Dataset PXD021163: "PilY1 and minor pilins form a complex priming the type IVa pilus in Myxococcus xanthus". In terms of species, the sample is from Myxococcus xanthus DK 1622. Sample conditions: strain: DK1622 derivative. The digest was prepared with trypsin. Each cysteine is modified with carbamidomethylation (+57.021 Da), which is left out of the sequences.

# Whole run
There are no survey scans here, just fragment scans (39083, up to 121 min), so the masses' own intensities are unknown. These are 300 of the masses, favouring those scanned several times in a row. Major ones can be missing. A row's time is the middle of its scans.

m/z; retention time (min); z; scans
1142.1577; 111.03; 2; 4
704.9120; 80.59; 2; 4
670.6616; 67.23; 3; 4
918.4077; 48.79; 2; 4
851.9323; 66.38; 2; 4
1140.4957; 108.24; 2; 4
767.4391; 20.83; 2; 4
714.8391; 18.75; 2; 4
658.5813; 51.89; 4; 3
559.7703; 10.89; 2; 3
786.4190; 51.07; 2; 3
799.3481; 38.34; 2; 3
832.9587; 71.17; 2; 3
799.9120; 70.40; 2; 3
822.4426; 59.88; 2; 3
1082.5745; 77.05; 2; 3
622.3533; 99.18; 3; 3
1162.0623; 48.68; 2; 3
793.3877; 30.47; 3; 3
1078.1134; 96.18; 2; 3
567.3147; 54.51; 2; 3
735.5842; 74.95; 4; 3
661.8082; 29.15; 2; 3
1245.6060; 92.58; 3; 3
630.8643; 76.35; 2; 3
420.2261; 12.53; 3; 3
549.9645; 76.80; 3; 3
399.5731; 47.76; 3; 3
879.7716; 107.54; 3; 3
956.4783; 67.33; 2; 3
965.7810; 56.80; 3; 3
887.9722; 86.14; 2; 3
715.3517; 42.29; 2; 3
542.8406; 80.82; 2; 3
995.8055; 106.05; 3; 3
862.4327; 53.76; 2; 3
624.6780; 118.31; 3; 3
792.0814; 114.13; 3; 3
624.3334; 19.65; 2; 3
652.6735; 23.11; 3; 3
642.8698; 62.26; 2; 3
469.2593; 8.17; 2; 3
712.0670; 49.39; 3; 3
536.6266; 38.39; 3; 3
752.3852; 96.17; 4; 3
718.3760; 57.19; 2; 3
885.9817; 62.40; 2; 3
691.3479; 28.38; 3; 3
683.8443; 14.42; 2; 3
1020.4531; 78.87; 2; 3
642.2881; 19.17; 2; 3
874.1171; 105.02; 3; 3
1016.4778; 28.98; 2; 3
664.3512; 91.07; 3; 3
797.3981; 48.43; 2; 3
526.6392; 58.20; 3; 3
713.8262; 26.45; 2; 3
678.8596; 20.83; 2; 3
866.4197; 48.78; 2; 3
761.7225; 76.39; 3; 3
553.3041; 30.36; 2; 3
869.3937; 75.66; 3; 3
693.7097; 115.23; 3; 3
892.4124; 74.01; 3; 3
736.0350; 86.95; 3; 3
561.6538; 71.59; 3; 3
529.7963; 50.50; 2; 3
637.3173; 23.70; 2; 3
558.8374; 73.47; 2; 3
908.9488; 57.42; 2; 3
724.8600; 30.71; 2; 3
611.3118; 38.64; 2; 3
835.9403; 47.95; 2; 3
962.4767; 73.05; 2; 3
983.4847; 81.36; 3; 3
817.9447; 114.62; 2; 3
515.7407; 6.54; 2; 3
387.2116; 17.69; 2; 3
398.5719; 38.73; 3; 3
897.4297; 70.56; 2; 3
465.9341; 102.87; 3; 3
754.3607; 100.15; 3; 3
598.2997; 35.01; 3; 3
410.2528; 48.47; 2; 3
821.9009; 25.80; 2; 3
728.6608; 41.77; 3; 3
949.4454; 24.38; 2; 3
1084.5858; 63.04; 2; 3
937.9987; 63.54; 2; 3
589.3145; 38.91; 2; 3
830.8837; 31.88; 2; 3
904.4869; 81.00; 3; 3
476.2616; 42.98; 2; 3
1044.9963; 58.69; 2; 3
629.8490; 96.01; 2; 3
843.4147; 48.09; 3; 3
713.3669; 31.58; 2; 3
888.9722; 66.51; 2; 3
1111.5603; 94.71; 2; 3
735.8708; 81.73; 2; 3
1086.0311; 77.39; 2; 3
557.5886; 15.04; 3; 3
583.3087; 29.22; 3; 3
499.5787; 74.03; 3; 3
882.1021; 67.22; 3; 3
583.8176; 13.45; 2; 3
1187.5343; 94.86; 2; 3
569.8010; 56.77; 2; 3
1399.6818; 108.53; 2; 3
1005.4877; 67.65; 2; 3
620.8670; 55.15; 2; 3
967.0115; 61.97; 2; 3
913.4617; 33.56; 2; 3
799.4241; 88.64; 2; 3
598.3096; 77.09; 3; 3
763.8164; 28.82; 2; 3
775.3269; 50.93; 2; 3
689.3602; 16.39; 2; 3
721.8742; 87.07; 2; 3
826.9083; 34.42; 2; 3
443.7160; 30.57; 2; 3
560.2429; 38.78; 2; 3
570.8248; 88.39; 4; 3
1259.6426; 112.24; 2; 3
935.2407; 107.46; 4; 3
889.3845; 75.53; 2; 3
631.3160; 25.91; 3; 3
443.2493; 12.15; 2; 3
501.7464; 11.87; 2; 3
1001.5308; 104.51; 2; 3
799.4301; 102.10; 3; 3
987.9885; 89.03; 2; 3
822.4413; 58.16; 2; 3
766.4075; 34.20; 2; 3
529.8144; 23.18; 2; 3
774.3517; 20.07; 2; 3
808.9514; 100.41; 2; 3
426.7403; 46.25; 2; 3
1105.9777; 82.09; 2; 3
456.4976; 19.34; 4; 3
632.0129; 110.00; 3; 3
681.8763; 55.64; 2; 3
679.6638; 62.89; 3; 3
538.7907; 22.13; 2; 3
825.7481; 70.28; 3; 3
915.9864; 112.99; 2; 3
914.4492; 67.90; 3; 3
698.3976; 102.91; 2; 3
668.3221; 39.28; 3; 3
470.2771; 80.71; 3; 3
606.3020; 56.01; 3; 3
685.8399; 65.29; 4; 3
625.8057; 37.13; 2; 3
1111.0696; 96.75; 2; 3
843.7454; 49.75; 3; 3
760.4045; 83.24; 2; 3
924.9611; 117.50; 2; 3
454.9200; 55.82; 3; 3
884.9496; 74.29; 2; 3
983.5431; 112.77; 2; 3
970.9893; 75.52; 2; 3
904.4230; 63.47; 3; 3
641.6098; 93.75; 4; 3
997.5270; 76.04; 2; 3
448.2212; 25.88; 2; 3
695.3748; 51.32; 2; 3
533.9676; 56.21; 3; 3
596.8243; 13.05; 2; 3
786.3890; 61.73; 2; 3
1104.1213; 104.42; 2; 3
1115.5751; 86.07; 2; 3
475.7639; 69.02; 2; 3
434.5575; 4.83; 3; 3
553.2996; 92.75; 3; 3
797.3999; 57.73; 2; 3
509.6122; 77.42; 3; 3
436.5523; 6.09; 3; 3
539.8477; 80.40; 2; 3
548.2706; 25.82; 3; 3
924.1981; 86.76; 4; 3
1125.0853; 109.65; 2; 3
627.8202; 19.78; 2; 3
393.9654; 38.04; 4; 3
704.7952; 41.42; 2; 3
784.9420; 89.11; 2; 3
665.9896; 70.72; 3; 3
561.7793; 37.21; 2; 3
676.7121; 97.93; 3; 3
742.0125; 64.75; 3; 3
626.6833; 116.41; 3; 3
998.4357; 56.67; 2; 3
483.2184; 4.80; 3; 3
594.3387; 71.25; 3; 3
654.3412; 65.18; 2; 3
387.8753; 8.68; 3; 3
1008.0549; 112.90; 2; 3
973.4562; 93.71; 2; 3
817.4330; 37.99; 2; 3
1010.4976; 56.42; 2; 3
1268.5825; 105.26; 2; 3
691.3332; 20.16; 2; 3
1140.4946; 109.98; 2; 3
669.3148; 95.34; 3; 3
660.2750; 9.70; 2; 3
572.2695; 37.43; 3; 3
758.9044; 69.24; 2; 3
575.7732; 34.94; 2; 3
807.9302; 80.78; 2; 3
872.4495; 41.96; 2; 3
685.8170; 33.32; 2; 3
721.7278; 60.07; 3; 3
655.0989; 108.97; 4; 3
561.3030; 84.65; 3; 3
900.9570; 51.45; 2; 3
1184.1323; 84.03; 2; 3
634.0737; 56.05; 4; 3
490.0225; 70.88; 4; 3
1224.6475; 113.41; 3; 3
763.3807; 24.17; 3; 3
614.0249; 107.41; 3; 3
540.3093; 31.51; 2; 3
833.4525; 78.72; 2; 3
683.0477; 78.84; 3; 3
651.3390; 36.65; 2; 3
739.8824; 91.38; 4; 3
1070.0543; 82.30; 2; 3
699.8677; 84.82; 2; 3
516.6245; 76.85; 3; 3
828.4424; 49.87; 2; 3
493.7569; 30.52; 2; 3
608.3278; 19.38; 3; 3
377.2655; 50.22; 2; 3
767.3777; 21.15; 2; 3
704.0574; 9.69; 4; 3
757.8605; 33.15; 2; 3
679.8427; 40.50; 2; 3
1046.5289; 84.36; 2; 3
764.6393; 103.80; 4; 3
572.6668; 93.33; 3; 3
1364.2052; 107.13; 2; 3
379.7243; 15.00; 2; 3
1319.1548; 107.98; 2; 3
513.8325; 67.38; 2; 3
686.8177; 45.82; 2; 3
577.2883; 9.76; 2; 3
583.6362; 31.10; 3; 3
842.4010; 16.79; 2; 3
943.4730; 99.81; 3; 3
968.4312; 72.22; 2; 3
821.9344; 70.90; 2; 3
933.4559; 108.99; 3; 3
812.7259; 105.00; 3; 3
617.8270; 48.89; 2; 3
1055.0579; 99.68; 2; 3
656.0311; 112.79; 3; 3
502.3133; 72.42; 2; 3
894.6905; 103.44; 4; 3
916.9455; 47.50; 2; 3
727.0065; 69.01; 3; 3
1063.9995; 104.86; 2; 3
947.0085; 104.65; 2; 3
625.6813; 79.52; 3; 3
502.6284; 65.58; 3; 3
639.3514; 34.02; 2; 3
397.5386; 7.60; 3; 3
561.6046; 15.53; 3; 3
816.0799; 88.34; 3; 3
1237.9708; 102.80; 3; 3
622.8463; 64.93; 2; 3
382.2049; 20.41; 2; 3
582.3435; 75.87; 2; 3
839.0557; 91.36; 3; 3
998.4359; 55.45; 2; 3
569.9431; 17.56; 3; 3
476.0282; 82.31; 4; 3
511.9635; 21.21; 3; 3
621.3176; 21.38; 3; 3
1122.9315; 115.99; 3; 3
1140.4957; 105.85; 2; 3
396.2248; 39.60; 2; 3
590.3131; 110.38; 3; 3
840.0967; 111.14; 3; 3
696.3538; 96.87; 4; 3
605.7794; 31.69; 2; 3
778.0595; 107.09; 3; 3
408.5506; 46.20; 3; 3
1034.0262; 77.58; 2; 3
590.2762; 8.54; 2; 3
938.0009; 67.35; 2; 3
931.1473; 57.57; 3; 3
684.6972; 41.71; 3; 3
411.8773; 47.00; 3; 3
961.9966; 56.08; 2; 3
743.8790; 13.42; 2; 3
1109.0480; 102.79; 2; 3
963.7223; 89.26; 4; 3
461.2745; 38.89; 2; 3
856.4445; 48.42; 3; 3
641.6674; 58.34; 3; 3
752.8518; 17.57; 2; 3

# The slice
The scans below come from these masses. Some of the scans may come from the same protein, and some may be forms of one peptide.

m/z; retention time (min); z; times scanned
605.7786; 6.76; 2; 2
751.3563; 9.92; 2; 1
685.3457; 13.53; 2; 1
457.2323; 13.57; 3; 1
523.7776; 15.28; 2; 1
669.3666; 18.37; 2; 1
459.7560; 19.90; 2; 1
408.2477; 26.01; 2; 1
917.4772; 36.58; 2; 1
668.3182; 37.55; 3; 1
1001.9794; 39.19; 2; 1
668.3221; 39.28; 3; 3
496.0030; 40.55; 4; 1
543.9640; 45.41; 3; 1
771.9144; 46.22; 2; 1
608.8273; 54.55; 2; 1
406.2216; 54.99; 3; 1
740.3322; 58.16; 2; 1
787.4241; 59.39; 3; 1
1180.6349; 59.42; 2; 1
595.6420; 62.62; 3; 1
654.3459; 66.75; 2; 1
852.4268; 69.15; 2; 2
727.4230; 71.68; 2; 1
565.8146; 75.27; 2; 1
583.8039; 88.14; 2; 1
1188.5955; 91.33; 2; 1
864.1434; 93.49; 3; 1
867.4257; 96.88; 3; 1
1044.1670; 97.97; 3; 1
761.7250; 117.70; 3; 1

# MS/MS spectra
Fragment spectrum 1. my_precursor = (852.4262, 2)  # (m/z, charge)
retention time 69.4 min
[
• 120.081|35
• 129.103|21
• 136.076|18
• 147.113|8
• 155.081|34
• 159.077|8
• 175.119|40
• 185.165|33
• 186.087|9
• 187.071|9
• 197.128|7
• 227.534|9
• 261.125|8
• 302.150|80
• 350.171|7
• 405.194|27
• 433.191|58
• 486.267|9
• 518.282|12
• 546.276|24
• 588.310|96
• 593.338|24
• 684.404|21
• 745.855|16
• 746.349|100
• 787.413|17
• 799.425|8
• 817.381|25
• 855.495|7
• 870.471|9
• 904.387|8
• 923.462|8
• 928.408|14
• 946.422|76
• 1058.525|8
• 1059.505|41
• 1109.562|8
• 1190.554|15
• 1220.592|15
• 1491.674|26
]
Interpretation: VIPGFMIQ[+0.9840]GGDPTGTGR - 0.90
Fragment matches:
| m/z | ion |
|---|---|
| 120.081 | F immonium |
| 155.081 | int. PG |
| 159.077 | int. TG |
| 175.119 | y1 |
| 185.165 | a2 |
| 187.071 | int. Q[+0.9840]G |
| 302.150 | int. PGF |
| 433.191 | int. PGFM |
| 546.276 | int. PGFMI |
| 588.310 | y6 |
| 746.349 | y15++ |
| 817.381 | y9 |
| 928.408 | y10-H2O |
| 946.422 | y10 |
| 1059.505 | y11 |
| 1190.554 | y12 |

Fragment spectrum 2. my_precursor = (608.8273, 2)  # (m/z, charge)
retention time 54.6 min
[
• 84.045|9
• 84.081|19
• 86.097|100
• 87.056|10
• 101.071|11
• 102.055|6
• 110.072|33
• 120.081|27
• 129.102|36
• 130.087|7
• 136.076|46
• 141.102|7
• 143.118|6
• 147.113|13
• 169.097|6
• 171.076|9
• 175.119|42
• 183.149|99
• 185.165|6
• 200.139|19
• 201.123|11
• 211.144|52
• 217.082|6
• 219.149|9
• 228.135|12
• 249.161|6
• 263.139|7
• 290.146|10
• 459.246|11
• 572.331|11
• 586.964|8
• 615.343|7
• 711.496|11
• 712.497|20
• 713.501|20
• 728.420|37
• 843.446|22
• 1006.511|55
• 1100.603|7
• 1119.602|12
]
Interpretation: PLYDGVIFHR - 0.99
Fragment matches:
| m/z | ion |
|---|---|
| 86.097 | L/I immonium |
| 110.072 | H immonium |
| 120.081 | F immonium |
| 136.076 | Y immonium |
| 175.119 | y1 |
| 183.149 | a2 |
| 211.144 | b2 |
| 459.246 | y3 |
| 572.331 | y4 |
| 728.420 | y6 |
| 843.446 | y7 |
| 1006.511 | y8 |
| 1119.602 | y9 |

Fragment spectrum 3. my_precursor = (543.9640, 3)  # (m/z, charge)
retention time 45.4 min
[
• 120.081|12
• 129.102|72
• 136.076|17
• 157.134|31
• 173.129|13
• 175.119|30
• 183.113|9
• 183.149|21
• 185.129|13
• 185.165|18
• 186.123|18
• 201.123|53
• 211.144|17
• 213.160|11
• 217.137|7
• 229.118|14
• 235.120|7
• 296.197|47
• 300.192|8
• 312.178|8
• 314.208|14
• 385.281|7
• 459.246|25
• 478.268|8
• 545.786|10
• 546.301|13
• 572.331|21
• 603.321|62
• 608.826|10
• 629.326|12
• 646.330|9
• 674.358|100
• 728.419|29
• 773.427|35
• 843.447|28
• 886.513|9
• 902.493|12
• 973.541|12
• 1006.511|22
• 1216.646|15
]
Compared with scan 2, this peptide measures about 413.23 Da heavier. Shared peaks include scan 2's y1, y3, y4, y6, y7 and y8.
Interpretation: VEGKPLYDGVIFHR - 0.99
Fragment matches:
| m/z | ion |
|---|---|
| 120.081 | F immonium |
| 136.076 | Y immonium |
| 175.119 | y1 |
| 201.123 | a2 |
| 229.118 | b2 |
| 312.178 | y2 |
| 459.246 | y3 |
| 572.331 | y4 |
| 608.826 | y10++ |
| 728.419 | y6 |
| 843.447 | y7 |
| 1006.511 | y8 |
| 1216.646 | y10 |

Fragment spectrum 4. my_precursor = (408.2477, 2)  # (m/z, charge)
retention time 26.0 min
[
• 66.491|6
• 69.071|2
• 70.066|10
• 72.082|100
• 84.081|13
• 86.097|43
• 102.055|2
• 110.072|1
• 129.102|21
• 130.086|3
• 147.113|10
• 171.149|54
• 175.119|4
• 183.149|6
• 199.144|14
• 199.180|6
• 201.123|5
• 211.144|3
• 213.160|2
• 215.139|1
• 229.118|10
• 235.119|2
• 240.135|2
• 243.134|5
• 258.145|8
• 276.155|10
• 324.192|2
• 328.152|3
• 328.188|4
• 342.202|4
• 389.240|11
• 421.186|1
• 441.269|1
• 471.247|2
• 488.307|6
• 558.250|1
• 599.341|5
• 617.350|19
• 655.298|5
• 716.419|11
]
Interpretation: VVEVLEK - 0.99
Fragment matches:
| m/z | ion |
|---|---|
| 72.082 | V immonium |
| 84.081 | K-NH3 immonium |
| 86.097 | L/I immonium |
| 102.055 | E immonium |
| 129.102 | y1-H2O |
| 130.086 | y1-NH3 |
| 147.113 | y1 |
| 171.149 | a2 |
| 199.144 | b2 |
| 201.123 | int. VE-CO |
| 213.160 | int. VL |
| 215.139 | int. LE-CO |
| 229.118 | int. VE |
| 243.134 | int. LE |
| 258.145 | y2-H2O |
| 276.155 | y2 |
| 324.192 | int. EVL-H2O |
| 328.188 | b3 |
| 342.202 | int. EVL |
| 389.240 | y3 |
| 441.269 | int. VEVL |
| 471.247 | int. EVLE |
| 488.307 | y4 |
| 599.341 | y5-H2O |
| 617.350 | y5 |
| 716.419 | y6 |

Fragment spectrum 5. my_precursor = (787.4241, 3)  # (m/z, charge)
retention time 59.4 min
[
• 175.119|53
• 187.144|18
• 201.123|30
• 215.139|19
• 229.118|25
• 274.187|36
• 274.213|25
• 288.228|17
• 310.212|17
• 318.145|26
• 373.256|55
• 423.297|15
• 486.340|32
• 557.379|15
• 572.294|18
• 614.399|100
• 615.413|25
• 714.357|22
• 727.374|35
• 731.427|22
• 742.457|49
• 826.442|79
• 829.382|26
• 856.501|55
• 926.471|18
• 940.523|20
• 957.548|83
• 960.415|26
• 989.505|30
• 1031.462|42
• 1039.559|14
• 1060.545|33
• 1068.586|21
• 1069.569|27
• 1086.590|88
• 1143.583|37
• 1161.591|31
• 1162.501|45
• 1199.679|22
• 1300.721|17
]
Interpretation: KVQAGQDVYATLETNQGAIVVR - 0.99
Fragment matches:
| m/z | ion |
|---|---|
| 175.119 | y1 |
| 187.144 | int. TL-CO |
| 215.139 | int. TL |
| 274.187 | y2 |
| 373.256 | y3 |
| 486.340 | y4 |
| 557.379 | y5 |
| 572.294 | b11-H2O++ |
| 614.399 | y6 |
| 727.374 | b7 |
| 742.457 | y7 |
| 826.442 | b8 |
| 856.501 | y8 |
| 940.523 | y9-NH3 |
| 957.548 | y9 |
| 989.505 | b9 |
| 1060.545 | b10 |
| 1068.586 | y10-H2O |
| 1069.569 | y10-NH3 |
| 1086.590 | y10 |
| 1143.583 | b11-H2O |
| 1161.591 | b11 |
| 1199.679 | y11 |
| 1300.721 | y12 |

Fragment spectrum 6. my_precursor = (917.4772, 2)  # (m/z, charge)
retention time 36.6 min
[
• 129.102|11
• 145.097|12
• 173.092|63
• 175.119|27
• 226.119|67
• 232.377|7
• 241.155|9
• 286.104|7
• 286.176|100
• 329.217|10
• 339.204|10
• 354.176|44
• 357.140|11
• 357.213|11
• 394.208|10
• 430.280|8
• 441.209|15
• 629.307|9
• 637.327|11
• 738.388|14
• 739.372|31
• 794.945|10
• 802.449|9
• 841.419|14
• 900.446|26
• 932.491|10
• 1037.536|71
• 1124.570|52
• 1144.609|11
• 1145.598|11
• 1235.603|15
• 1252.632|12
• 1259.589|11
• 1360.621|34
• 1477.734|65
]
Interpretation: TALAPQQSPVAAQTHAGVS - 0.90
Fragment matches:
| m/z | ion |
|---|---|
| 145.097 | a2 |
| 173.092 | b2 |
| 226.119 | int. PQ |
| 286.176 | b3 |
| 329.217 | a4 |
| 339.204 | b4-H2O |
| 354.176 | int. PQQ |
| 357.213 | b4 |
| 441.209 | int. PQQS |
| 637.327 | int. PQQSPV |
| 739.372 | y15++ |
| 841.419 | y9 |
| 1037.536 | y11 |
| 1124.570 | y12 |
| 1235.603 | y13-NH3 |
| 1252.632 | y13 |
| 1477.734 | y15 |

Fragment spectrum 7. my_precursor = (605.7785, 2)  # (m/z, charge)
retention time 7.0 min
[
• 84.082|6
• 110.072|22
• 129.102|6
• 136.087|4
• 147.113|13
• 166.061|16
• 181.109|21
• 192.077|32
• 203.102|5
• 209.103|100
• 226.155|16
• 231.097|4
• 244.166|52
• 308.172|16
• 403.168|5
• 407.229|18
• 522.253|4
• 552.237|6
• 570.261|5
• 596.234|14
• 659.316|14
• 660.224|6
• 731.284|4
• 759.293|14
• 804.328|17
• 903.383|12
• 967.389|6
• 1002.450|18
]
Interpretation: AHVEDHDYPK - 0.99
Fragment matches:
| m/z | ion |
|---|---|
| 84.082 | K-NH3 immonium |
| 110.072 | H immonium |
| 129.102 | y1-H2O |
| 147.113 | y1 |
| 181.109 | a2 |
| 209.103 | b2 |
| 226.155 | y2-H2O |
| 244.166 | y2 |
| 308.172 | b3 |
| 407.229 | y3 |
| 522.253 | y4 |
| 552.237 | b5 |
| 570.261 | y9++ |
| 659.316 | y5 |
| 804.328 | b7 |
| 903.383 | y7 |
| 967.389 | b8 |
| 1002.450 | y8 |

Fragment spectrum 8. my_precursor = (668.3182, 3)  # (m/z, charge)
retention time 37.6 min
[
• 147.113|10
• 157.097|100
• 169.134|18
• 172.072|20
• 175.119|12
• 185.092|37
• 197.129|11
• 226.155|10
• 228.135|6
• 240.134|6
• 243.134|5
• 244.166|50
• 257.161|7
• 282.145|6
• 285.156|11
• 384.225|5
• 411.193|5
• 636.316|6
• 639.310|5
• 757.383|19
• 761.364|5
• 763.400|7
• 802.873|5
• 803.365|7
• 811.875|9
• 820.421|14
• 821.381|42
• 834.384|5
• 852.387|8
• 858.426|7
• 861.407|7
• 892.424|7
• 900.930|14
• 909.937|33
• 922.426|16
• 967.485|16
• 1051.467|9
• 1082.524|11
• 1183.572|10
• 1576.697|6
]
Interpretation: SPPVTN[+0.9840]SHTNFGPYTGTPK - 0.60; SPPVTNSHTN[+0.9840]FGPYTGTPK - 0.30
The peaks do not settle the modification site.
Fragment matches (first sequence):
| m/z | ion |
|---|---|
| 147.113 | y1 |
| 157.097 | a2 |
| 169.134 | int. PV-CO |
| 185.092 | b2 |
| 197.129 | int. PV |
| 226.155 | y2-H2O |
| 244.166 | y2 |
| 282.145 | b3 |
| 384.225 | y4-H2O |
| 411.193 | b8++ |
| 639.310 | y18+++ |
| 763.400 | y7 |
| 802.873 | y15-H2O++ |
| 803.365 | b8-H2O |
| 811.875 | y15++ |
| 820.421 | y8 |
| 821.381 | b8 |
| 861.407 | y16++ |
| 900.930 | y17-H2O++ |
| 909.937 | y17++ |
| 922.426 | b9 |
| 967.485 | y9 |

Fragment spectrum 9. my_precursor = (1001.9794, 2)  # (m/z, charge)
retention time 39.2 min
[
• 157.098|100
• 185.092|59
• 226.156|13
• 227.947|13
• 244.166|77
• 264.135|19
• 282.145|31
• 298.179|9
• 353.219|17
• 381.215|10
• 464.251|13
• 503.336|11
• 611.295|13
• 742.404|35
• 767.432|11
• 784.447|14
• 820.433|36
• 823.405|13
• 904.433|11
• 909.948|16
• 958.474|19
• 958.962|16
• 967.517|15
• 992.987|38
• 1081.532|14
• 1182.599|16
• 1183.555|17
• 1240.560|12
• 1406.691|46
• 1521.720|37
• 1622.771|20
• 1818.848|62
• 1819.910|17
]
Interpretation: SPPVTN[+0.9840]SHTNFGPYTGTPK - 0.99
Fragment matches:
| m/z | ion |
|---|---|
| 157.098 | a2 |
| 185.092 | b2 |
| 226.156 | y2-H2O |
| 244.166 | y2 |
| 264.135 | b3-H2O |
| 282.145 | b3 |
| 298.179 | int. PVT |
| 381.215 | b4 |
| 464.251 | b5-H2O |
| 820.433 | y8 |
| 904.433 | b9-H2O |
| 909.948 | y17++ |
| 958.474 | y18++ |
| 967.517 | y9 |
| 992.987 | precursor-H2O++ |
| 1081.532 | y10 |
| 1182.599 | y11 |
| 1183.555 | b11 |
| 1240.560 | b12 |
| 1406.691 | y13 |
| 1521.720 | y14 |
| 1622.771 | y15 |
| 1818.848 | y17 |

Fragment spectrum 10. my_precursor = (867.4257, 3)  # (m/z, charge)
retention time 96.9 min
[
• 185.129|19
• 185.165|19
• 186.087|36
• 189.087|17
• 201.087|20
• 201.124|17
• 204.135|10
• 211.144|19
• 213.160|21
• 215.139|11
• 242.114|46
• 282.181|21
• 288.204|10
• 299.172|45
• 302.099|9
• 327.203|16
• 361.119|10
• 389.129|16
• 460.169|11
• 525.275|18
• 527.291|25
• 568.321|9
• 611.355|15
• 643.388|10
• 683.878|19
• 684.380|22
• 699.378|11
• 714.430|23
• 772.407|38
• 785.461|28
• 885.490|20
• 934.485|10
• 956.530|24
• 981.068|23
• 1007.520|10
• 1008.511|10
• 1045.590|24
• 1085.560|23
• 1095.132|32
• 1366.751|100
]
Interpretation: STAECLASDADLPALEALGFHNLGK - 0.90
Fragment matches:
| m/z | ion |
|---|---|
| 189.087 | b2 |
| 204.135 | y2 |
| 242.114 | b3-H2O |
| 282.181 | int. LPA |
| 302.099 | int. DAD |
| 361.119 | int. AEC |
| 389.129 | int. SDAD |
| 568.321 | y5 |
| 683.878 | y13++ |
| 684.380 | y13++ iso1 |
| 772.407 | y7 |
| 885.490 | y8 |
| 934.485 | y18++ |
| 956.530 | y9 |
| 1366.751 | y13 |

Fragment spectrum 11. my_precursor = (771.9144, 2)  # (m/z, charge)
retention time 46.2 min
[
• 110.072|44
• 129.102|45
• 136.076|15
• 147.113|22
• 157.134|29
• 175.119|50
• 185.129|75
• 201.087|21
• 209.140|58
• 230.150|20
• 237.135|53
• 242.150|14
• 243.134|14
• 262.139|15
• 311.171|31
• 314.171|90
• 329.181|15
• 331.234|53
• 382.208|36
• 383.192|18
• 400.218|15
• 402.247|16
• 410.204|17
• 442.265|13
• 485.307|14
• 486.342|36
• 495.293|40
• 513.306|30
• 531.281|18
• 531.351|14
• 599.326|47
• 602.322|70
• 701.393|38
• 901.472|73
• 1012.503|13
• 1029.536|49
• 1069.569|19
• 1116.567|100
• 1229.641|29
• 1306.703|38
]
Interpretation: IAELSQEAVAEQVR - 0.90
Fragment matches:
| m/z | ion |
|---|---|
| 157.134 | a2 |
| 175.119 | y1 |
| 185.129 | b2 |
| 201.087 | int. AE |
| 242.150 | int. AVA |
| 243.134 | int. EL |
| 311.171 | int. LSQ-H2O |
| 314.171 | b3 |
| 329.181 | int. LSQ |
| 402.247 | y3 |
| 531.281 | y4 |
| 602.322 | y5 |
| 701.393 | y6 |
| 901.472 | y8 |
| 1012.503 | y9-NH3 |
| 1029.536 | y9 |
| 1116.567 | y10 |
| 1229.641 | y11 |

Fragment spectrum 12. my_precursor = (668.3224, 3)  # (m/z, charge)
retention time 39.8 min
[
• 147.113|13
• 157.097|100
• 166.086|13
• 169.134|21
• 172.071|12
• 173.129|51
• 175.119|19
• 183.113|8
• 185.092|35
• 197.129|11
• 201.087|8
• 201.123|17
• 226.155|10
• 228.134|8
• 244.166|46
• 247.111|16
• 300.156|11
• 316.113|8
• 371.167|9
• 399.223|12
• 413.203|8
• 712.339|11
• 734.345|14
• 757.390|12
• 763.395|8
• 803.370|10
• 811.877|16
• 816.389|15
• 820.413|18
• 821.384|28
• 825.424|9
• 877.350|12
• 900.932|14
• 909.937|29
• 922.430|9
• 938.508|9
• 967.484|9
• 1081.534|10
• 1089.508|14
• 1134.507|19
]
Same neutral mass as scan 9, at another charge. Recurring here: that scan's b2, y2, y10 and y17++.
Interpretation: SPPVTN[+0.9840]SHTNFGPYTGTPK - 0.90
Fragment matches:
| m/z | ion |
|---|---|
| 147.113 | y1 |
| 157.097 | a2 |
| 169.134 | int. PV-CO |
| 173.129 | int. VT-CO |
| 183.113 | int. VT-H2O |
| 185.092 | b2 |
| 197.129 | int. PV |
| 201.123 | int. VT |
| 226.155 | y2-H2O |
| 244.166 | y2 |
| 413.203 | int. PVTN[+0.9840] |
| 763.395 | y7 |
| 803.370 | b8-H2O |
| 811.877 | y15++ |
| 821.384 | b8 |
| 900.932 | y17-H2O++ |
| 909.937 | y17++ |
| 922.430 | b9 |
| 967.484 | y9 |
| 1081.534 | y10 |

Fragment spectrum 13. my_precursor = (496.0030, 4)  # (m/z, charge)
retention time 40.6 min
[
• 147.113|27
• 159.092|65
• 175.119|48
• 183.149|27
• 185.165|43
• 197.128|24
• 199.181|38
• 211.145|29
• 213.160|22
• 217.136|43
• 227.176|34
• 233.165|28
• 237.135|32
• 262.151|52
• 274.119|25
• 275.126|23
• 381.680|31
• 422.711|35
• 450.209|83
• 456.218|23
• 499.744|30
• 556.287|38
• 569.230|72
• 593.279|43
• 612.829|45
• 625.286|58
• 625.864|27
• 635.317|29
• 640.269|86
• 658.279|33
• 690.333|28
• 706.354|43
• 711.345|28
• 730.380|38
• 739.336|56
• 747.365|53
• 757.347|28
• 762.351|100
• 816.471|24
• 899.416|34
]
Interpretation: EADRDAVLLVHHSFESR - 0.99
Fragment matches:
| m/z | ion |
|---|---|
| 175.119 | y1 |
| 185.165 | int. VL-CO |
| 199.181 | int. LL-CO |
| 213.160 | int. VL |
| 227.176 | int. LL |
| 237.135 | int. VH |
| 262.151 | y2 |
| 275.126 | int. HH |
| 381.680 | y6++ |
| 450.209 | y7++ |
| 499.744 | y8++ |
| 556.287 | y9++ |
| 569.230 | b5-H2O |
| 612.829 | y10++ |
| 640.269 | b6-H2O |
| 658.279 | b6 |
| 739.336 | b7-H2O |
| 757.347 | b7 |
| 762.351 | y6 |
| 899.416 | y7 |

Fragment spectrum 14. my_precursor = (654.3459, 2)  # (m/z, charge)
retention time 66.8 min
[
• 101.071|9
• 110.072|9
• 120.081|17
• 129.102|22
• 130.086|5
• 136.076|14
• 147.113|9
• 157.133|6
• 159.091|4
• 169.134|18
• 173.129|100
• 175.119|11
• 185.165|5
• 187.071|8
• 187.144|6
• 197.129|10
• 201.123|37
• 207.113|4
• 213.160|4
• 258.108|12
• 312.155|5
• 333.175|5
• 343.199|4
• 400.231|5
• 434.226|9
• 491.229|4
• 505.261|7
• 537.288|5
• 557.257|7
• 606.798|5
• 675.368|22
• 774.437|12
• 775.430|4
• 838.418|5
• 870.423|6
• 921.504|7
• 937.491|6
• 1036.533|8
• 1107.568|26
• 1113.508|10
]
Interpretation: TVAN[+0.9840]FVGLATGEK - 0.99
Fragment matches:
| m/z | ion |
|---|---|
| 120.081 | F immonium |
| 129.102 | y1-H2O |
| 130.086 | y1-NH3 |
| 147.113 | y1 |
| 173.129 | a2 |
| 187.071 | int. AN[+0.9840] |
| 201.123 | b2 |
| 333.175 | y3 |
| 343.199 | int. GLAT |
| 434.226 | y4 |
| 505.261 | y5 |
| 675.368 | y7 |
| 774.437 | y8 |
| 921.504 | y9 |
| 1036.533 | y10 |
| 1107.568 | y11 |

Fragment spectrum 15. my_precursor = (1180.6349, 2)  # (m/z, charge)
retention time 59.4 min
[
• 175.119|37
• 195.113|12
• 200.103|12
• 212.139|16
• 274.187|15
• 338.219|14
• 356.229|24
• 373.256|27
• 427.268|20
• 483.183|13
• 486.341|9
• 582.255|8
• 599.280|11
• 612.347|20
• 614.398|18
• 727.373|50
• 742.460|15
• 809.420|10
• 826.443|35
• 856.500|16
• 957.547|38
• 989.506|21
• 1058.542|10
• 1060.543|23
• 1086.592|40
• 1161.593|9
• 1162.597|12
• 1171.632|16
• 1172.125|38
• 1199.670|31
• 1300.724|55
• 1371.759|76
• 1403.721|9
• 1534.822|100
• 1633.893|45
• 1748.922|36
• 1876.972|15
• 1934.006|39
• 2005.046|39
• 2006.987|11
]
Same neutral mass as scan 5, in a different charge state and at about the same time. Shared peaks include scan 5's y4, y6, y7, y8, y9, y10, y11 and y12.
Interpretation: KVQAGQDVYATLETNQGAIVVR - 0.99
Fragment matches:
| m/z | ion |
|---|---|
| 175.119 | y1 |
| 200.103 | int. QA |
| 274.187 | y2 |
| 338.219 | b3-H2O |
| 356.229 | b3 |
| 373.256 | y3 |
| 427.268 | b4 |
| 486.341 | y4 |
| 612.347 | b6 |
| 614.398 | y6 |
| 727.373 | b7 |
| 742.460 | y7 |
| 809.420 | b8-NH3 |
| 826.443 | b8 |
| 856.500 | y8 |
| 957.547 | y9 |
| 989.506 | b9 |
| 1058.542 | y20-NH3++ |
| 1060.543 | b10 |
| 1086.592 | y10 |
| 1161.593 | b11 |
| 1162.597 | b11 iso1 |
| 1171.632 | precursor-H2O++ |
| 1172.125 | precursor-NH3++ |
| 1199.670 | y11 |
| 1300.724 | y12 |
| 1371.759 | y13 |
| 1403.721 | b13 |
| 1534.822 | y14 |
| 1633.893 | y15 |
| 1748.922 | y16 |
| 1876.972 | y17 |
| 1934.006 | y18 |
| 2005.046 | y19 |

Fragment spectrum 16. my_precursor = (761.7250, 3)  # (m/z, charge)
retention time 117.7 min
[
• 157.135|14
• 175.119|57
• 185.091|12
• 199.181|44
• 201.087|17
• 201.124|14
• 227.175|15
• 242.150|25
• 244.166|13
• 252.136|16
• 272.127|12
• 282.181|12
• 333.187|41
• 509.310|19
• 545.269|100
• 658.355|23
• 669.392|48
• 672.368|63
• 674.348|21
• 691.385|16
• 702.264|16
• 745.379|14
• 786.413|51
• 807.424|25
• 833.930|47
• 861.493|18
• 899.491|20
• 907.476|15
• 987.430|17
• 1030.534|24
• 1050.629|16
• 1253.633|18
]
Interpretation: EAFPPGLVLDDVMLQLPDGTR - 0.90
Fragment matches:
| m/z | ion |
|---|---|
| 175.119 | y1 |
| 201.087 | b2 |
| 242.150 | int. LQ |
| 252.136 | int. PPG |
| 333.187 | y3 |
| 545.269 | y5 |
| 658.355 | y6 |
| 786.413 | y7 |
| 899.491 | y8 |
| 1030.534 | y9 |
| 1253.633 | b12 |

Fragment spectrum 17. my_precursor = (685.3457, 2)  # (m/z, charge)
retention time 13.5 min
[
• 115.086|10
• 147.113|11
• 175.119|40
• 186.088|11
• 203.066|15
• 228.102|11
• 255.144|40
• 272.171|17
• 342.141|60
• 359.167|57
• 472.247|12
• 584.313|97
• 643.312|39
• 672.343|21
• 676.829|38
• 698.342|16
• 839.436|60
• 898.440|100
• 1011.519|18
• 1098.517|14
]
Interpretation: SDRIPESQNAPR - 0.99
Fragment matches:
| m/z | ion |
|---|---|
| 175.119 | y1 |
| 186.088 | int. NA |
| 203.066 | b2 |
| 255.144 | y2-NH3 |
| 272.171 | y2 |
| 342.141 | b3-NH3 |
| 359.167 | b3 |
| 472.247 | b4 |
| 584.313 | y10++ |
| 672.343 | y6 |
| 676.829 | precursor-NH3++ |
| 698.342 | b6 |
| 898.440 | y8 |
| 1011.519 | y9 |
| 1098.517 | b10 |

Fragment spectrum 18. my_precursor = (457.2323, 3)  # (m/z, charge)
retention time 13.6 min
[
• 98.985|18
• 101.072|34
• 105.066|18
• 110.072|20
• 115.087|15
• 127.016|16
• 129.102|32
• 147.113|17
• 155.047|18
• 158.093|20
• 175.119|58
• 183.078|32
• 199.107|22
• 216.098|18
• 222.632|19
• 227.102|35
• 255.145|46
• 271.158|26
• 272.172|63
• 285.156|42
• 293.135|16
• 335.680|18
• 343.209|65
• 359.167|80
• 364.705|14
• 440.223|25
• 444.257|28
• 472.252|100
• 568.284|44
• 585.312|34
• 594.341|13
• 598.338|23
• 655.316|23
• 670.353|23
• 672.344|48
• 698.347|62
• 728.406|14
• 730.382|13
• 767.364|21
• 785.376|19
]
Same neutral mass as scan 17, in a different charge state and at about the same time. The peaks in common include that scan's b3, b4, b6, y1, y2 and y6.
Interpretation: SDRIPESQNAPR - 0.99
Fragment matches:
| m/z | ion |
|---|---|
| 101.072 | Q immonium |
| 158.093 | y1-NH3 |
| 175.119 | y1 |
| 199.107 | int. PE-CO |
| 216.098 | int. SQ |
| 227.102 | int. PE |
| 255.145 | y2-NH3 |
| 272.172 | y2 |
| 285.156 | b5++ |
| 343.209 | y3 |
| 359.167 | b3 |
| 440.223 | y4-NH3 |
| 444.257 | a4 |
| 472.252 | b4 |
| 568.284 | y5-NH3 |
| 585.312 | y5 |
| 655.316 | y6-NH3 |
| 670.353 | a6 |
| 672.344 | y6 |
| 698.347 | b6 |
| 767.364 | b7-H2O |
| 785.376 | b7 |

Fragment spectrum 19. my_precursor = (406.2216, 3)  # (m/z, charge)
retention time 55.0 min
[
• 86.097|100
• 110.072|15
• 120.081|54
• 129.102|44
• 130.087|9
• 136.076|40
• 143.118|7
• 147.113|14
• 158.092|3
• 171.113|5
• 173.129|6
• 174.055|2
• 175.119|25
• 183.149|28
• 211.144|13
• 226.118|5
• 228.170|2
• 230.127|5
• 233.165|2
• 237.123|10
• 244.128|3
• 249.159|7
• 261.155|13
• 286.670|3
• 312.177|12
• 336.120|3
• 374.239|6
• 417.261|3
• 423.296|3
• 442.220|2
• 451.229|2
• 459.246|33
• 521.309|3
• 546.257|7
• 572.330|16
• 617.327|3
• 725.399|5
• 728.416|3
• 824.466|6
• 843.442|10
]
The same neutral mass as scan 2, in a different charge state and at about the same time. Shared peaks include that scan's b2, y1, y3, y4, y6 and y7.
Interpretation: PLYDGVIFHR - 0.99
Fragment matches:
| m/z | ion |
|---|---|
| 86.097 | L/I immonium |
| 110.072 | H immonium |
| 120.081 | F immonium |
| 136.076 | Y immonium |
| 158.092 | y1-NH3 |
| 175.119 | y1 |
| 183.149 | a2 |
| 211.144 | b2 |
| 230.127 | y3++ |
| 286.670 | y4++ |
| 312.177 | y2 |
| 336.120 | int. YDG |
| 442.220 | y3-NH3 |
| 459.246 | y3 |
| 546.257 | b5 |
| 572.330 | y4 |
| 728.416 | y6 |
| 843.442 | y7 |

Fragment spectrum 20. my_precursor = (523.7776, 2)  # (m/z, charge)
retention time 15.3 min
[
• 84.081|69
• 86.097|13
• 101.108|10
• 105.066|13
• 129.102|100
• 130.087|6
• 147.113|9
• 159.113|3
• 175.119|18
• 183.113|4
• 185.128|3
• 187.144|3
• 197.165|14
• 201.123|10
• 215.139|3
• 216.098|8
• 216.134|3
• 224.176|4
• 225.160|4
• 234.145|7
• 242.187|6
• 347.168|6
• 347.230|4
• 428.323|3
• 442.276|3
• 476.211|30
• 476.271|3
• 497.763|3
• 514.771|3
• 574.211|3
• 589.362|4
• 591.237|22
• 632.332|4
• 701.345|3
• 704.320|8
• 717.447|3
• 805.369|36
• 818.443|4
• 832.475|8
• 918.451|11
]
Interpretation: KITIN[+0.9840]EGDR - 0.99
Fragment matches:
| m/z | ion |
|---|---|
| 84.081 | K-NH3 immonium |
| 86.097 | L/I immonium |
| 101.108 | a1 |
| 175.119 | y1 |
| 224.176 | b2-H2O |
| 225.160 | b2-NH3 |
| 242.187 | b2 |
| 347.168 | y3 |
| 476.211 | y4 |
| 514.771 | precursor-H2O++ |
| 574.211 | y5-NH3 |
| 591.237 | y5 |
| 704.320 | y6 |
| 805.369 | y7 |
| 918.451 | y8 |

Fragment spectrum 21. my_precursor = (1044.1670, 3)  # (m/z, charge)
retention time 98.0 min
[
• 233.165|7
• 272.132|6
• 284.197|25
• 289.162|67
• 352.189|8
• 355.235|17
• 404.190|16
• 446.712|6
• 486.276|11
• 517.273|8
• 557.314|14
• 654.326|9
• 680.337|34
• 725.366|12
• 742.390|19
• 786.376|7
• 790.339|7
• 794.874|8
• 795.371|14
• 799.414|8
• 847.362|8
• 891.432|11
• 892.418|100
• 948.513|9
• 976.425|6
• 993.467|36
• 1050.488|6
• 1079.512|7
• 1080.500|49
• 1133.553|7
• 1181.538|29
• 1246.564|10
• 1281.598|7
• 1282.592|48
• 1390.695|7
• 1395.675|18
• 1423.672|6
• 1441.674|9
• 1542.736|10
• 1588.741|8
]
Interpretation: GLLAMANAGPGTNGSQFFITTSTPDYLN[+0.9840]NR via the M+1 peak - 0.90
Fragment matches:
| m/z | ion |
|---|---|
| 272.132 | y2-NH3 |
| 284.197 | b3 |
| 289.162 | y2 |
| 355.235 | b4 |
| 404.190 | y3 |
| 446.712 | y7++ |
| 486.276 | b5 |
| 517.273 | y4 |
| 557.314 | b6 |
| 654.326 | b7-NH3 |
| 680.337 | y5 |
| 725.366 | b8-NH3 |
| 742.390 | b8 |
| 795.371 | y6 |
| 799.414 | b9 |
| 892.418 | y7 |
| 993.467 | y8 |
| 1080.500 | y9 |
| 1181.538 | y10 |
| 1282.592 | y11 |
| 1395.675 | y12 |
| 1423.672 | y27++ |
| 1542.736 | y13 |

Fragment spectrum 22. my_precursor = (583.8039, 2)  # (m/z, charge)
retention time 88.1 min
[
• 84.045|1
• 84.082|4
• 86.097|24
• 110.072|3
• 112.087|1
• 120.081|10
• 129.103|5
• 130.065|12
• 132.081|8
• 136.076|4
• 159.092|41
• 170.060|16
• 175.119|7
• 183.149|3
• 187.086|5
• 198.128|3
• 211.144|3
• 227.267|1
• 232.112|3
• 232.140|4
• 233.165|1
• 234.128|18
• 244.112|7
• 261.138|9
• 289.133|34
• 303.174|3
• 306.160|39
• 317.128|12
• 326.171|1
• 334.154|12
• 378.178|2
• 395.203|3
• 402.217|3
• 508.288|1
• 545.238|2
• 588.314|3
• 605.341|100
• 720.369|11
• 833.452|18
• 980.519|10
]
Interpretation: WFLDPLYGR - 0.99
Fragment matches:
| m/z | ion |
|---|---|
| 86.097 | L/I immonium |
| 112.087 | R-NH3 immonium |
| 120.081 | F immonium |
| 136.076 | Y immonium |
| 159.092 | W immonium |
| 175.119 | y1 |
| 183.149 | int. PL-CO |
| 211.144 | int. PL |
| 232.140 | y2 |
| 303.174 | y5++ |
| 306.160 | a2 |
| 326.171 | int. LDP |
| 334.154 | b2 |
| 378.178 | y3-NH3 |
| 395.203 | y3 |
| 508.288 | y4 |
| 588.314 | y5-NH3 |
| 605.341 | y5 |
| 720.369 | y6 |
| 833.452 | y7 |
| 980.519 | y8 |

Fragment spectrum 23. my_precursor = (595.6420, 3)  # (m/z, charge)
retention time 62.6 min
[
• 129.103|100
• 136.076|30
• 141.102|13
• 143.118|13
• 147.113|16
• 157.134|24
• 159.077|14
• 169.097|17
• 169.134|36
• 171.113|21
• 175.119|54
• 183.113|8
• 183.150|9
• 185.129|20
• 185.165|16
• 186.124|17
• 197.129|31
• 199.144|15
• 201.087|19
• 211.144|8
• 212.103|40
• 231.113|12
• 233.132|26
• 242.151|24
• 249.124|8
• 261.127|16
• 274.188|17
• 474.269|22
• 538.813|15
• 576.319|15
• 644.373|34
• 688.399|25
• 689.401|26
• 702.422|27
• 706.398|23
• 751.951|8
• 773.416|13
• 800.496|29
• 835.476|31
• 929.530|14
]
Interpretation: LAEGVQAEAAAEGLAEVR via the M+1 peak - 0.75
Fragment matches:
| m/z | ion |
|---|---|
| 157.134 | a2 |
| 175.119 | y1 |
| 185.129 | b2 |
| 242.151 | int. GLA |
| 274.188 | y2 |
| 474.269 | y4 |
| 644.373 | y6 |
| 773.416 | y7 |

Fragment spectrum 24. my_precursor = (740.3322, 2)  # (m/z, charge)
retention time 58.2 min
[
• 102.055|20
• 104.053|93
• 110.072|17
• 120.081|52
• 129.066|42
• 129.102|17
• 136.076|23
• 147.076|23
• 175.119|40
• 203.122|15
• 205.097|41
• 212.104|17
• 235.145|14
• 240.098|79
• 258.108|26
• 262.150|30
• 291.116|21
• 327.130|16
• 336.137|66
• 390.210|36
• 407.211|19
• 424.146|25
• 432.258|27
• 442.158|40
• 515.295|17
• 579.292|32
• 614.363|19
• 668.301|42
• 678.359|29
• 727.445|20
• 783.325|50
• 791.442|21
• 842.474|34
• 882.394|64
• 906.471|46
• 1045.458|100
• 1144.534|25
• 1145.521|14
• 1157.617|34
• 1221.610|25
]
Interpretation: FGMVYVDYDSQR - 0.99
Fragment matches:
| m/z | ion |
|---|---|
| 104.053 | M immonium |
| 120.081 | F immonium |
| 136.076 | Y immonium |
| 175.119 | y1 |
| 205.097 | b2 |
| 336.137 | b3 |
| 390.210 | y3 |
| 668.301 | y5 |
| 783.325 | y6 |
| 882.394 | y7 |
| 1045.458 | y8 |
| 1144.534 | y9 |
Likely also present: EQSDLDLVM[+15.9949]AVSR (2+), giving b2 258.108, y2 262.150, y4 432.258, y5 579.292, y6 678.359, y7 791.442, y8 906.471, y11 1221.610

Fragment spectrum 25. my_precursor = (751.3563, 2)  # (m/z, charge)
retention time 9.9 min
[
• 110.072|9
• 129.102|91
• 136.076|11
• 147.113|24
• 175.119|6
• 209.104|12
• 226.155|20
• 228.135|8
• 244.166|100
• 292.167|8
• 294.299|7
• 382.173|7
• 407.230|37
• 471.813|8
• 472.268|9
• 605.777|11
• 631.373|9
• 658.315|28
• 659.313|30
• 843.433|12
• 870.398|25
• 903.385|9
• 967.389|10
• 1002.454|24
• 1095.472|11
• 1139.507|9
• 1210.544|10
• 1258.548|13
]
Against scan 7, the neutral mass is about 291.16 Da heavier. Shared peaks include scan 7's y1, y2, y3, y5, y7 and y8. Shifted by that mass: that scan's b7 to 1095.472 (b9 here), b8 to 1258.548 (b10 here).
Interpretation: YKAHVEDHDYPK - 0.99
Fragment matches:
| m/z | ion |
|---|---|
| 110.072 | H immonium |
| 129.102 | y1-H2O |
| 136.076 | Y immonium |
| 147.113 | y1 |
| 209.104 | int. AH |
| 226.155 | y2-H2O |
| 244.166 | y2 |
| 292.167 | b2 |
| 407.230 | y3 |
| 605.777 | y10++ |
| 659.313 | y5 |
| 903.385 | y7 |
| 1002.454 | y8 |
| 1095.472 | b9 |
| 1139.507 | y9 |
| 1210.544 | y10 |
| 1258.548 | b10 |

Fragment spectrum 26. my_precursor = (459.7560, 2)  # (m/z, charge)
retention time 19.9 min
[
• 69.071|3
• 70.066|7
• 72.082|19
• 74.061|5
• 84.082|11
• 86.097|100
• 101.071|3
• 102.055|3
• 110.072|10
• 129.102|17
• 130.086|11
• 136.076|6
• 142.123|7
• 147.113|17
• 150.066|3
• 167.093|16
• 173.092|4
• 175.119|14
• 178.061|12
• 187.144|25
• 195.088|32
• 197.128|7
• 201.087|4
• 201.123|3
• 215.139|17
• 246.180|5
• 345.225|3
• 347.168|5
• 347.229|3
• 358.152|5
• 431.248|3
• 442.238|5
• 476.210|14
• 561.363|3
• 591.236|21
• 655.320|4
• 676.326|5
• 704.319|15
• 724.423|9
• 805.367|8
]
Interpretation: GHYTLTVK - 0.99
Fragment matches:
| m/z | ion |
|---|---|
| 72.082 | V immonium |
| 74.061 | T immonium |
| 84.082 | K-NH3 immonium |
| 86.097 | L/I immonium |
| 110.072 | H immonium |
| 129.102 | y1-H2O |
| 130.086 | y1-NH3 |
| 136.076 | Y immonium |
| 147.113 | y1 |
| 167.093 | a2 |
| 187.144 | int. TL-CO |
| 195.088 | b2 |
| 197.128 | int. TL-H2O |
| 201.123 | int. TV |
| 215.139 | int. TL |
| 246.180 | y2 |
| 347.229 | y3 |
| 358.152 | b3 |
| 431.248 | y7++ |
| 561.363 | y5 |
| 655.320 | b6-H2O |
| 724.423 | y6 |

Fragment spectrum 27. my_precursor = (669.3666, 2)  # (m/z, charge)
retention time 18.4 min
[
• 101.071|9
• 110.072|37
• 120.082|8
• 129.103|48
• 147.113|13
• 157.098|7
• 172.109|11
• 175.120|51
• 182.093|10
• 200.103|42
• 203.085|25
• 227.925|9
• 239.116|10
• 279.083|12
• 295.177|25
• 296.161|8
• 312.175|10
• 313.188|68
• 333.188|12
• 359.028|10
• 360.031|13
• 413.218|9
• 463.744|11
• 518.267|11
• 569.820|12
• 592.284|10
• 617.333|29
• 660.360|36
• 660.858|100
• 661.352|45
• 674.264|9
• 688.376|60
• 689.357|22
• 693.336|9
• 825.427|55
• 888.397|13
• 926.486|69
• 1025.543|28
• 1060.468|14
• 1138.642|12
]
Interpretation: QALVTHAVANSAR - 0.99
Fragment matches:
| m/z | ion |
|---|---|
| 101.071 | a1 |
| 110.072 | H immonium |
| 172.109 | a2 |
| 175.120 | y1 |
| 182.093 | b2-H2O |
| 200.103 | b2 |
| 239.116 | int. TH |
| 295.177 | b3-H2O |
| 296.161 | b3-NH3 |
| 313.188 | b3 |
| 333.188 | y3 |
| 413.218 | y8++ |
| 463.744 | y9++ |
| 518.267 | y5 |
| 569.820 | y11++ |
| 617.333 | y6 |
| 660.360 | precursor-H2O++ |
| 660.858 | precursor-NH3++ |
| 688.376 | y7 |
| 825.427 | y8 |
| 926.486 | y9 |
| 1025.543 | y10 |
| 1138.642 | y11 |

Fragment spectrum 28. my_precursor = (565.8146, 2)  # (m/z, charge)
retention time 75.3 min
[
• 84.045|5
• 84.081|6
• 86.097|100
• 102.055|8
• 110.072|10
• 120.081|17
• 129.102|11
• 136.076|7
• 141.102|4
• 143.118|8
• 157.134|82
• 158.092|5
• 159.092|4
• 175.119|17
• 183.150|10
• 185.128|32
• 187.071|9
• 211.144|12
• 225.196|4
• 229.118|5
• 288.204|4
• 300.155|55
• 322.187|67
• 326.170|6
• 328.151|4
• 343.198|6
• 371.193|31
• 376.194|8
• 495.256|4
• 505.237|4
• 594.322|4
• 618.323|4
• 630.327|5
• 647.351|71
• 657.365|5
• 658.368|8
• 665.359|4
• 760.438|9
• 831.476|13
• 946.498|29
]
Interpretation: AIDALPIDFR - 0.99
Fragment matches:
| m/z | ion |
|---|---|
| 86.097 | L/I immonium |
| 120.081 | F immonium |
| 157.134 | a2 |
| 158.092 | y1-NH3 |
| 175.119 | y1 |
| 183.150 | int. LP-CO |
| 185.128 | b2 |
| 187.071 | int. DA |
| 211.144 | int. LP |
| 229.118 | int. ID |
| 300.155 | b3 |
| 322.187 | y2 |
| 326.170 | int. PID |
| 343.198 | a4 |
| 371.193 | b4 |
| 630.327 | y5-NH3 |
| 647.351 | y5 |
| 760.438 | y6 |
| 831.476 | y7 |
| 946.498 | y8 |
Likely also present: GLPPSNVVALELESGGR (3+), giving y4 376.194, y5 505.237, y6 618.323, b7 665.359

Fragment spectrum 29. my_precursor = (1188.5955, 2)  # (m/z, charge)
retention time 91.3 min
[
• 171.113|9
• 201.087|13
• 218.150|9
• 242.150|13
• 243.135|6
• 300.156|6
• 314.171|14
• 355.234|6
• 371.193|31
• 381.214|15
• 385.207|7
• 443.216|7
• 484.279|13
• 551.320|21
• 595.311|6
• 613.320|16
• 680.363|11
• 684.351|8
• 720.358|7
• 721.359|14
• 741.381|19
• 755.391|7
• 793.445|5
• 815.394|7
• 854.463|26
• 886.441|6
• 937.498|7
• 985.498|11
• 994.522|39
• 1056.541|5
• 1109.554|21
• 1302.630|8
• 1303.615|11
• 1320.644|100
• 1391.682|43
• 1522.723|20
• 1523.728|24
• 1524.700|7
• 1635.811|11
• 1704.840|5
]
Interpretation: no confident match

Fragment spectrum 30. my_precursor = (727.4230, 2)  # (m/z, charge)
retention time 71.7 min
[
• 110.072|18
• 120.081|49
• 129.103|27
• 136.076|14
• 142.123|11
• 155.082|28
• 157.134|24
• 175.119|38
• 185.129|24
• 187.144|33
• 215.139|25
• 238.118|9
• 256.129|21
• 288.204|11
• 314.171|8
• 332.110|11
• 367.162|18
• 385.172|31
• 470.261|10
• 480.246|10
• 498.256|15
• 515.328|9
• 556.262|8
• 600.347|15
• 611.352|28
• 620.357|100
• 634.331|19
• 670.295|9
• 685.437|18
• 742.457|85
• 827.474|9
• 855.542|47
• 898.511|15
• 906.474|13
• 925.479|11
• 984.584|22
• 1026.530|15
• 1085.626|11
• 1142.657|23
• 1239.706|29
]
Interpretation: LTPGTELGGLQVLR - 0.99
Fragment matches:
| m/z | ion |
|---|---|
| 155.082 | int. PG |
| 175.119 | y1 |
| 187.144 | a2 |
| 215.139 | b2 |
| 238.118 | int. TPG-H2O |
| 256.129 | int. TPG |
| 288.204 | y2 |
| 385.172 | int. PGTE |
| 470.261 | b5 |
| 498.256 | int. PGTEL |
| 515.328 | y4 |
| 611.352 | y12-H2O++ |
| 620.357 | y12++ |
| 685.437 | y6 |
| 742.457 | y7 |
| 855.542 | y8 |
| 984.584 | y9 |
| 1085.626 | y10 |
| 1142.657 | y11 |
| 1239.706 | y12 |
Likely also present: DTDLLAQVPGASLR (2+), giving b3 332.110, y6 600.347, y8 827.474, y9 898.511

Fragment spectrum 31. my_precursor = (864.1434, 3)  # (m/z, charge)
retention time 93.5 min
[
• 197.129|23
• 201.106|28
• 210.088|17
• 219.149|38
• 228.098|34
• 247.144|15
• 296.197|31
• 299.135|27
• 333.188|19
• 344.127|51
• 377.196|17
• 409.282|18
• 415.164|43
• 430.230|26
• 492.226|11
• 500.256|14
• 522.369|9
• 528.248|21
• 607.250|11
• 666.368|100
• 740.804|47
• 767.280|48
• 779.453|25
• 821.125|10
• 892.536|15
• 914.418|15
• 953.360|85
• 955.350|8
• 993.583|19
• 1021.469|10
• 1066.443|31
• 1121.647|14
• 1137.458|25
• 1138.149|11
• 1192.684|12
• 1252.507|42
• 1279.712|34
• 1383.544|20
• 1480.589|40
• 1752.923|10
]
Interpretation: ASSAPVVLLSADTVSAQTLLPHVSAR - 0.90
Fragment matches:
| m/z | ion |
|---|---|
| 228.098 | b3-H2O |
| 296.197 | int. PVV |
| 299.135 | b4-H2O |
| 333.188 | y3 |
| 409.282 | int. PVVL |
| 522.369 | int. PVVLL |
| 666.368 | y6 |
| 779.453 | y7 |
| 892.536 | y8 |
| 993.583 | y9 |
| 1121.647 | y10 |
| 1192.684 | y11 |
| 1279.712 | y12 |
| 1752.923 | y17 |

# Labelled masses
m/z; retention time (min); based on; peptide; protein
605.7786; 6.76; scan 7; AHVEDHDYPK; rpsQ
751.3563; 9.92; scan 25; YKAHVEDHDYPK; rpsQ
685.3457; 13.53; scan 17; SDRIPESQNAPR; Beta-glucosidase (Q1CY46)
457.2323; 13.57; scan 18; SDRIPESQNAPR; Beta-glucosidase (Q1CY46)
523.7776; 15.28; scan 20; KITIN[+0.9840]EGDR; rpsQ
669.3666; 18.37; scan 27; QALVTHAVANSAR; PilZ domain-containing protein (Q1D950)
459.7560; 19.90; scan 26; GHYTLTVK; Membrane protein (Q1CZF5)
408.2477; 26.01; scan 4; VVEVLEK; rpsQ
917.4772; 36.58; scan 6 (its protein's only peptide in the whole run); TALAPQQSPVAAQTHAGVS; Membrane protein (Q1DBV0) (rests on one peptide)
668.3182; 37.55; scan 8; SPPVTN[+0.9840]SHTNFGPYTGTPK (site uncertain); Membrane protein (Q1CZF5)
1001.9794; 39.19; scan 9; SPPVTN[+0.9840]SHTNFGPYTGTPK; Membrane protein (Q1CZF5)
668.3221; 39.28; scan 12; SPPVTN[+0.9840]SHTNFGPYTGTPK; Membrane protein (Q1CZF5)
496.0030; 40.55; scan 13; EADRDAVLLVHHSFESR; Glycosyl transferase, group 1 family protein (Q1D3J1)
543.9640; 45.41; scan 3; VEGKPLYDGVIFHR; Peptidyl-prolyl cis-trans isomerase (Q1DD37)
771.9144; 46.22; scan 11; IAELSQEAVAEQVR; Glycosyl transferase, group 1 family protein (Q1D3J1)
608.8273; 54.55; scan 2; PLYDGVIFHR; Peptidyl-prolyl cis-trans isomerase (Q1DD37)
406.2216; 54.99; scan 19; PLYDGVIFHR; Peptidyl-prolyl cis-trans isomerase (Q1DD37)
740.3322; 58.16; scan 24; FGMVYVDYDSQR; Beta-glucosidase (Q1CY46)
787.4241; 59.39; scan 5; KVQAGQDVYATLETNQGAIVVR; Peptidyl-prolyl cis-trans isomerase (Q1DD37)
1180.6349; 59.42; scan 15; KVQAGQDVYATLETNQGAIVVR; Peptidyl-prolyl cis-trans isomerase (Q1DD37)
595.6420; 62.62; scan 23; LAEGVQAEAAAEGLAEVR via the M+1 peak (uncertain); -
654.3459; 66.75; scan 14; TVAN[+0.9840]FVGLATGEK; Peptidyl-prolyl cis-trans isomerase (Q1DD37)
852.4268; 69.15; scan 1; VIPGFMIQ[+0.9840]GGDPTGTGR; Peptidyl-prolyl cis-trans isomerase (Q1DD37)
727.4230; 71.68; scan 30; LTPGTELGGLQVLR; PilZ domain-containing protein (Q1D950)
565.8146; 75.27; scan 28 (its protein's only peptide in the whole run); AIDALPIDFR; rpoE1 (rests on one peptide)
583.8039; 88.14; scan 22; WFLDPLYGR; Beta-glucosidase (Q1CY46)
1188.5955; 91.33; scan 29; no label; -
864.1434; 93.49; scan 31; ASSAPVVLLSADTVSAQTLLPHVSAR; Glycosyl transferase, group 1 family protein (Q1D3J1)
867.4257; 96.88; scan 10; STAECLASDADLPALEALGFHNLGK; PilZ domain-containing protein (Q1D950)
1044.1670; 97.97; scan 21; GLLAMANAGPGTNGSQFFITTSTPDYLN[+0.9840]NR via the M+1 peak; Peptidyl-prolyl cis-trans isomerase (Q1DD37)
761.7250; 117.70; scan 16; EAFPPGLVLDDVMLQLPDGTR; PilZ domain-containing protein (Q1D950)

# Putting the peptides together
- Scans 1, 2, 3, 5, 14, 15, 19 and 21: 6 peptides of Peptidyl-prolyl cis-trans isomerase (MXAN_1176, Q1DD37). These scans cover residues 66-87, 96-108, 119-149 and 170-199 of its 248 residues.
- Scans 4, 7, 20 and 25: 4 peptides of Small ribosomal subunit protein uS17 (rpsQ, Q1D766). These scans cover residues 61-81 and 98-104 of its 108 residues.
- Scans 8, 9, 12 and 26: 2 peptides of Membrane protein (MXAN_6083, Q1CZF5). These scans cover residues 2-20 and 394-401 of its 414 residues.
- Scans 10, 16, 27 and 30: 4 peptides of PilZ domain-containing protein (MXAN_2604, Q1D950). These scans cover residues 168-181, 378-398, 722-734 and 738-762 of its 804 residues.
- Scans 11, 13 and 31: 3 peptides of Glycosyl transferase, group 1 family protein (MXAN_4614, Q1D3J1). These scans cover residues 71-87, 346-359 and 467-492 of its 546 residues.
- Scans 17, 18, 22 and 24: 3 peptides of Beta-glucosidase (MXAN_6555, Q1CY46). These scans cover residues 247-255, 306-317 and 420-431 of its 456 residues.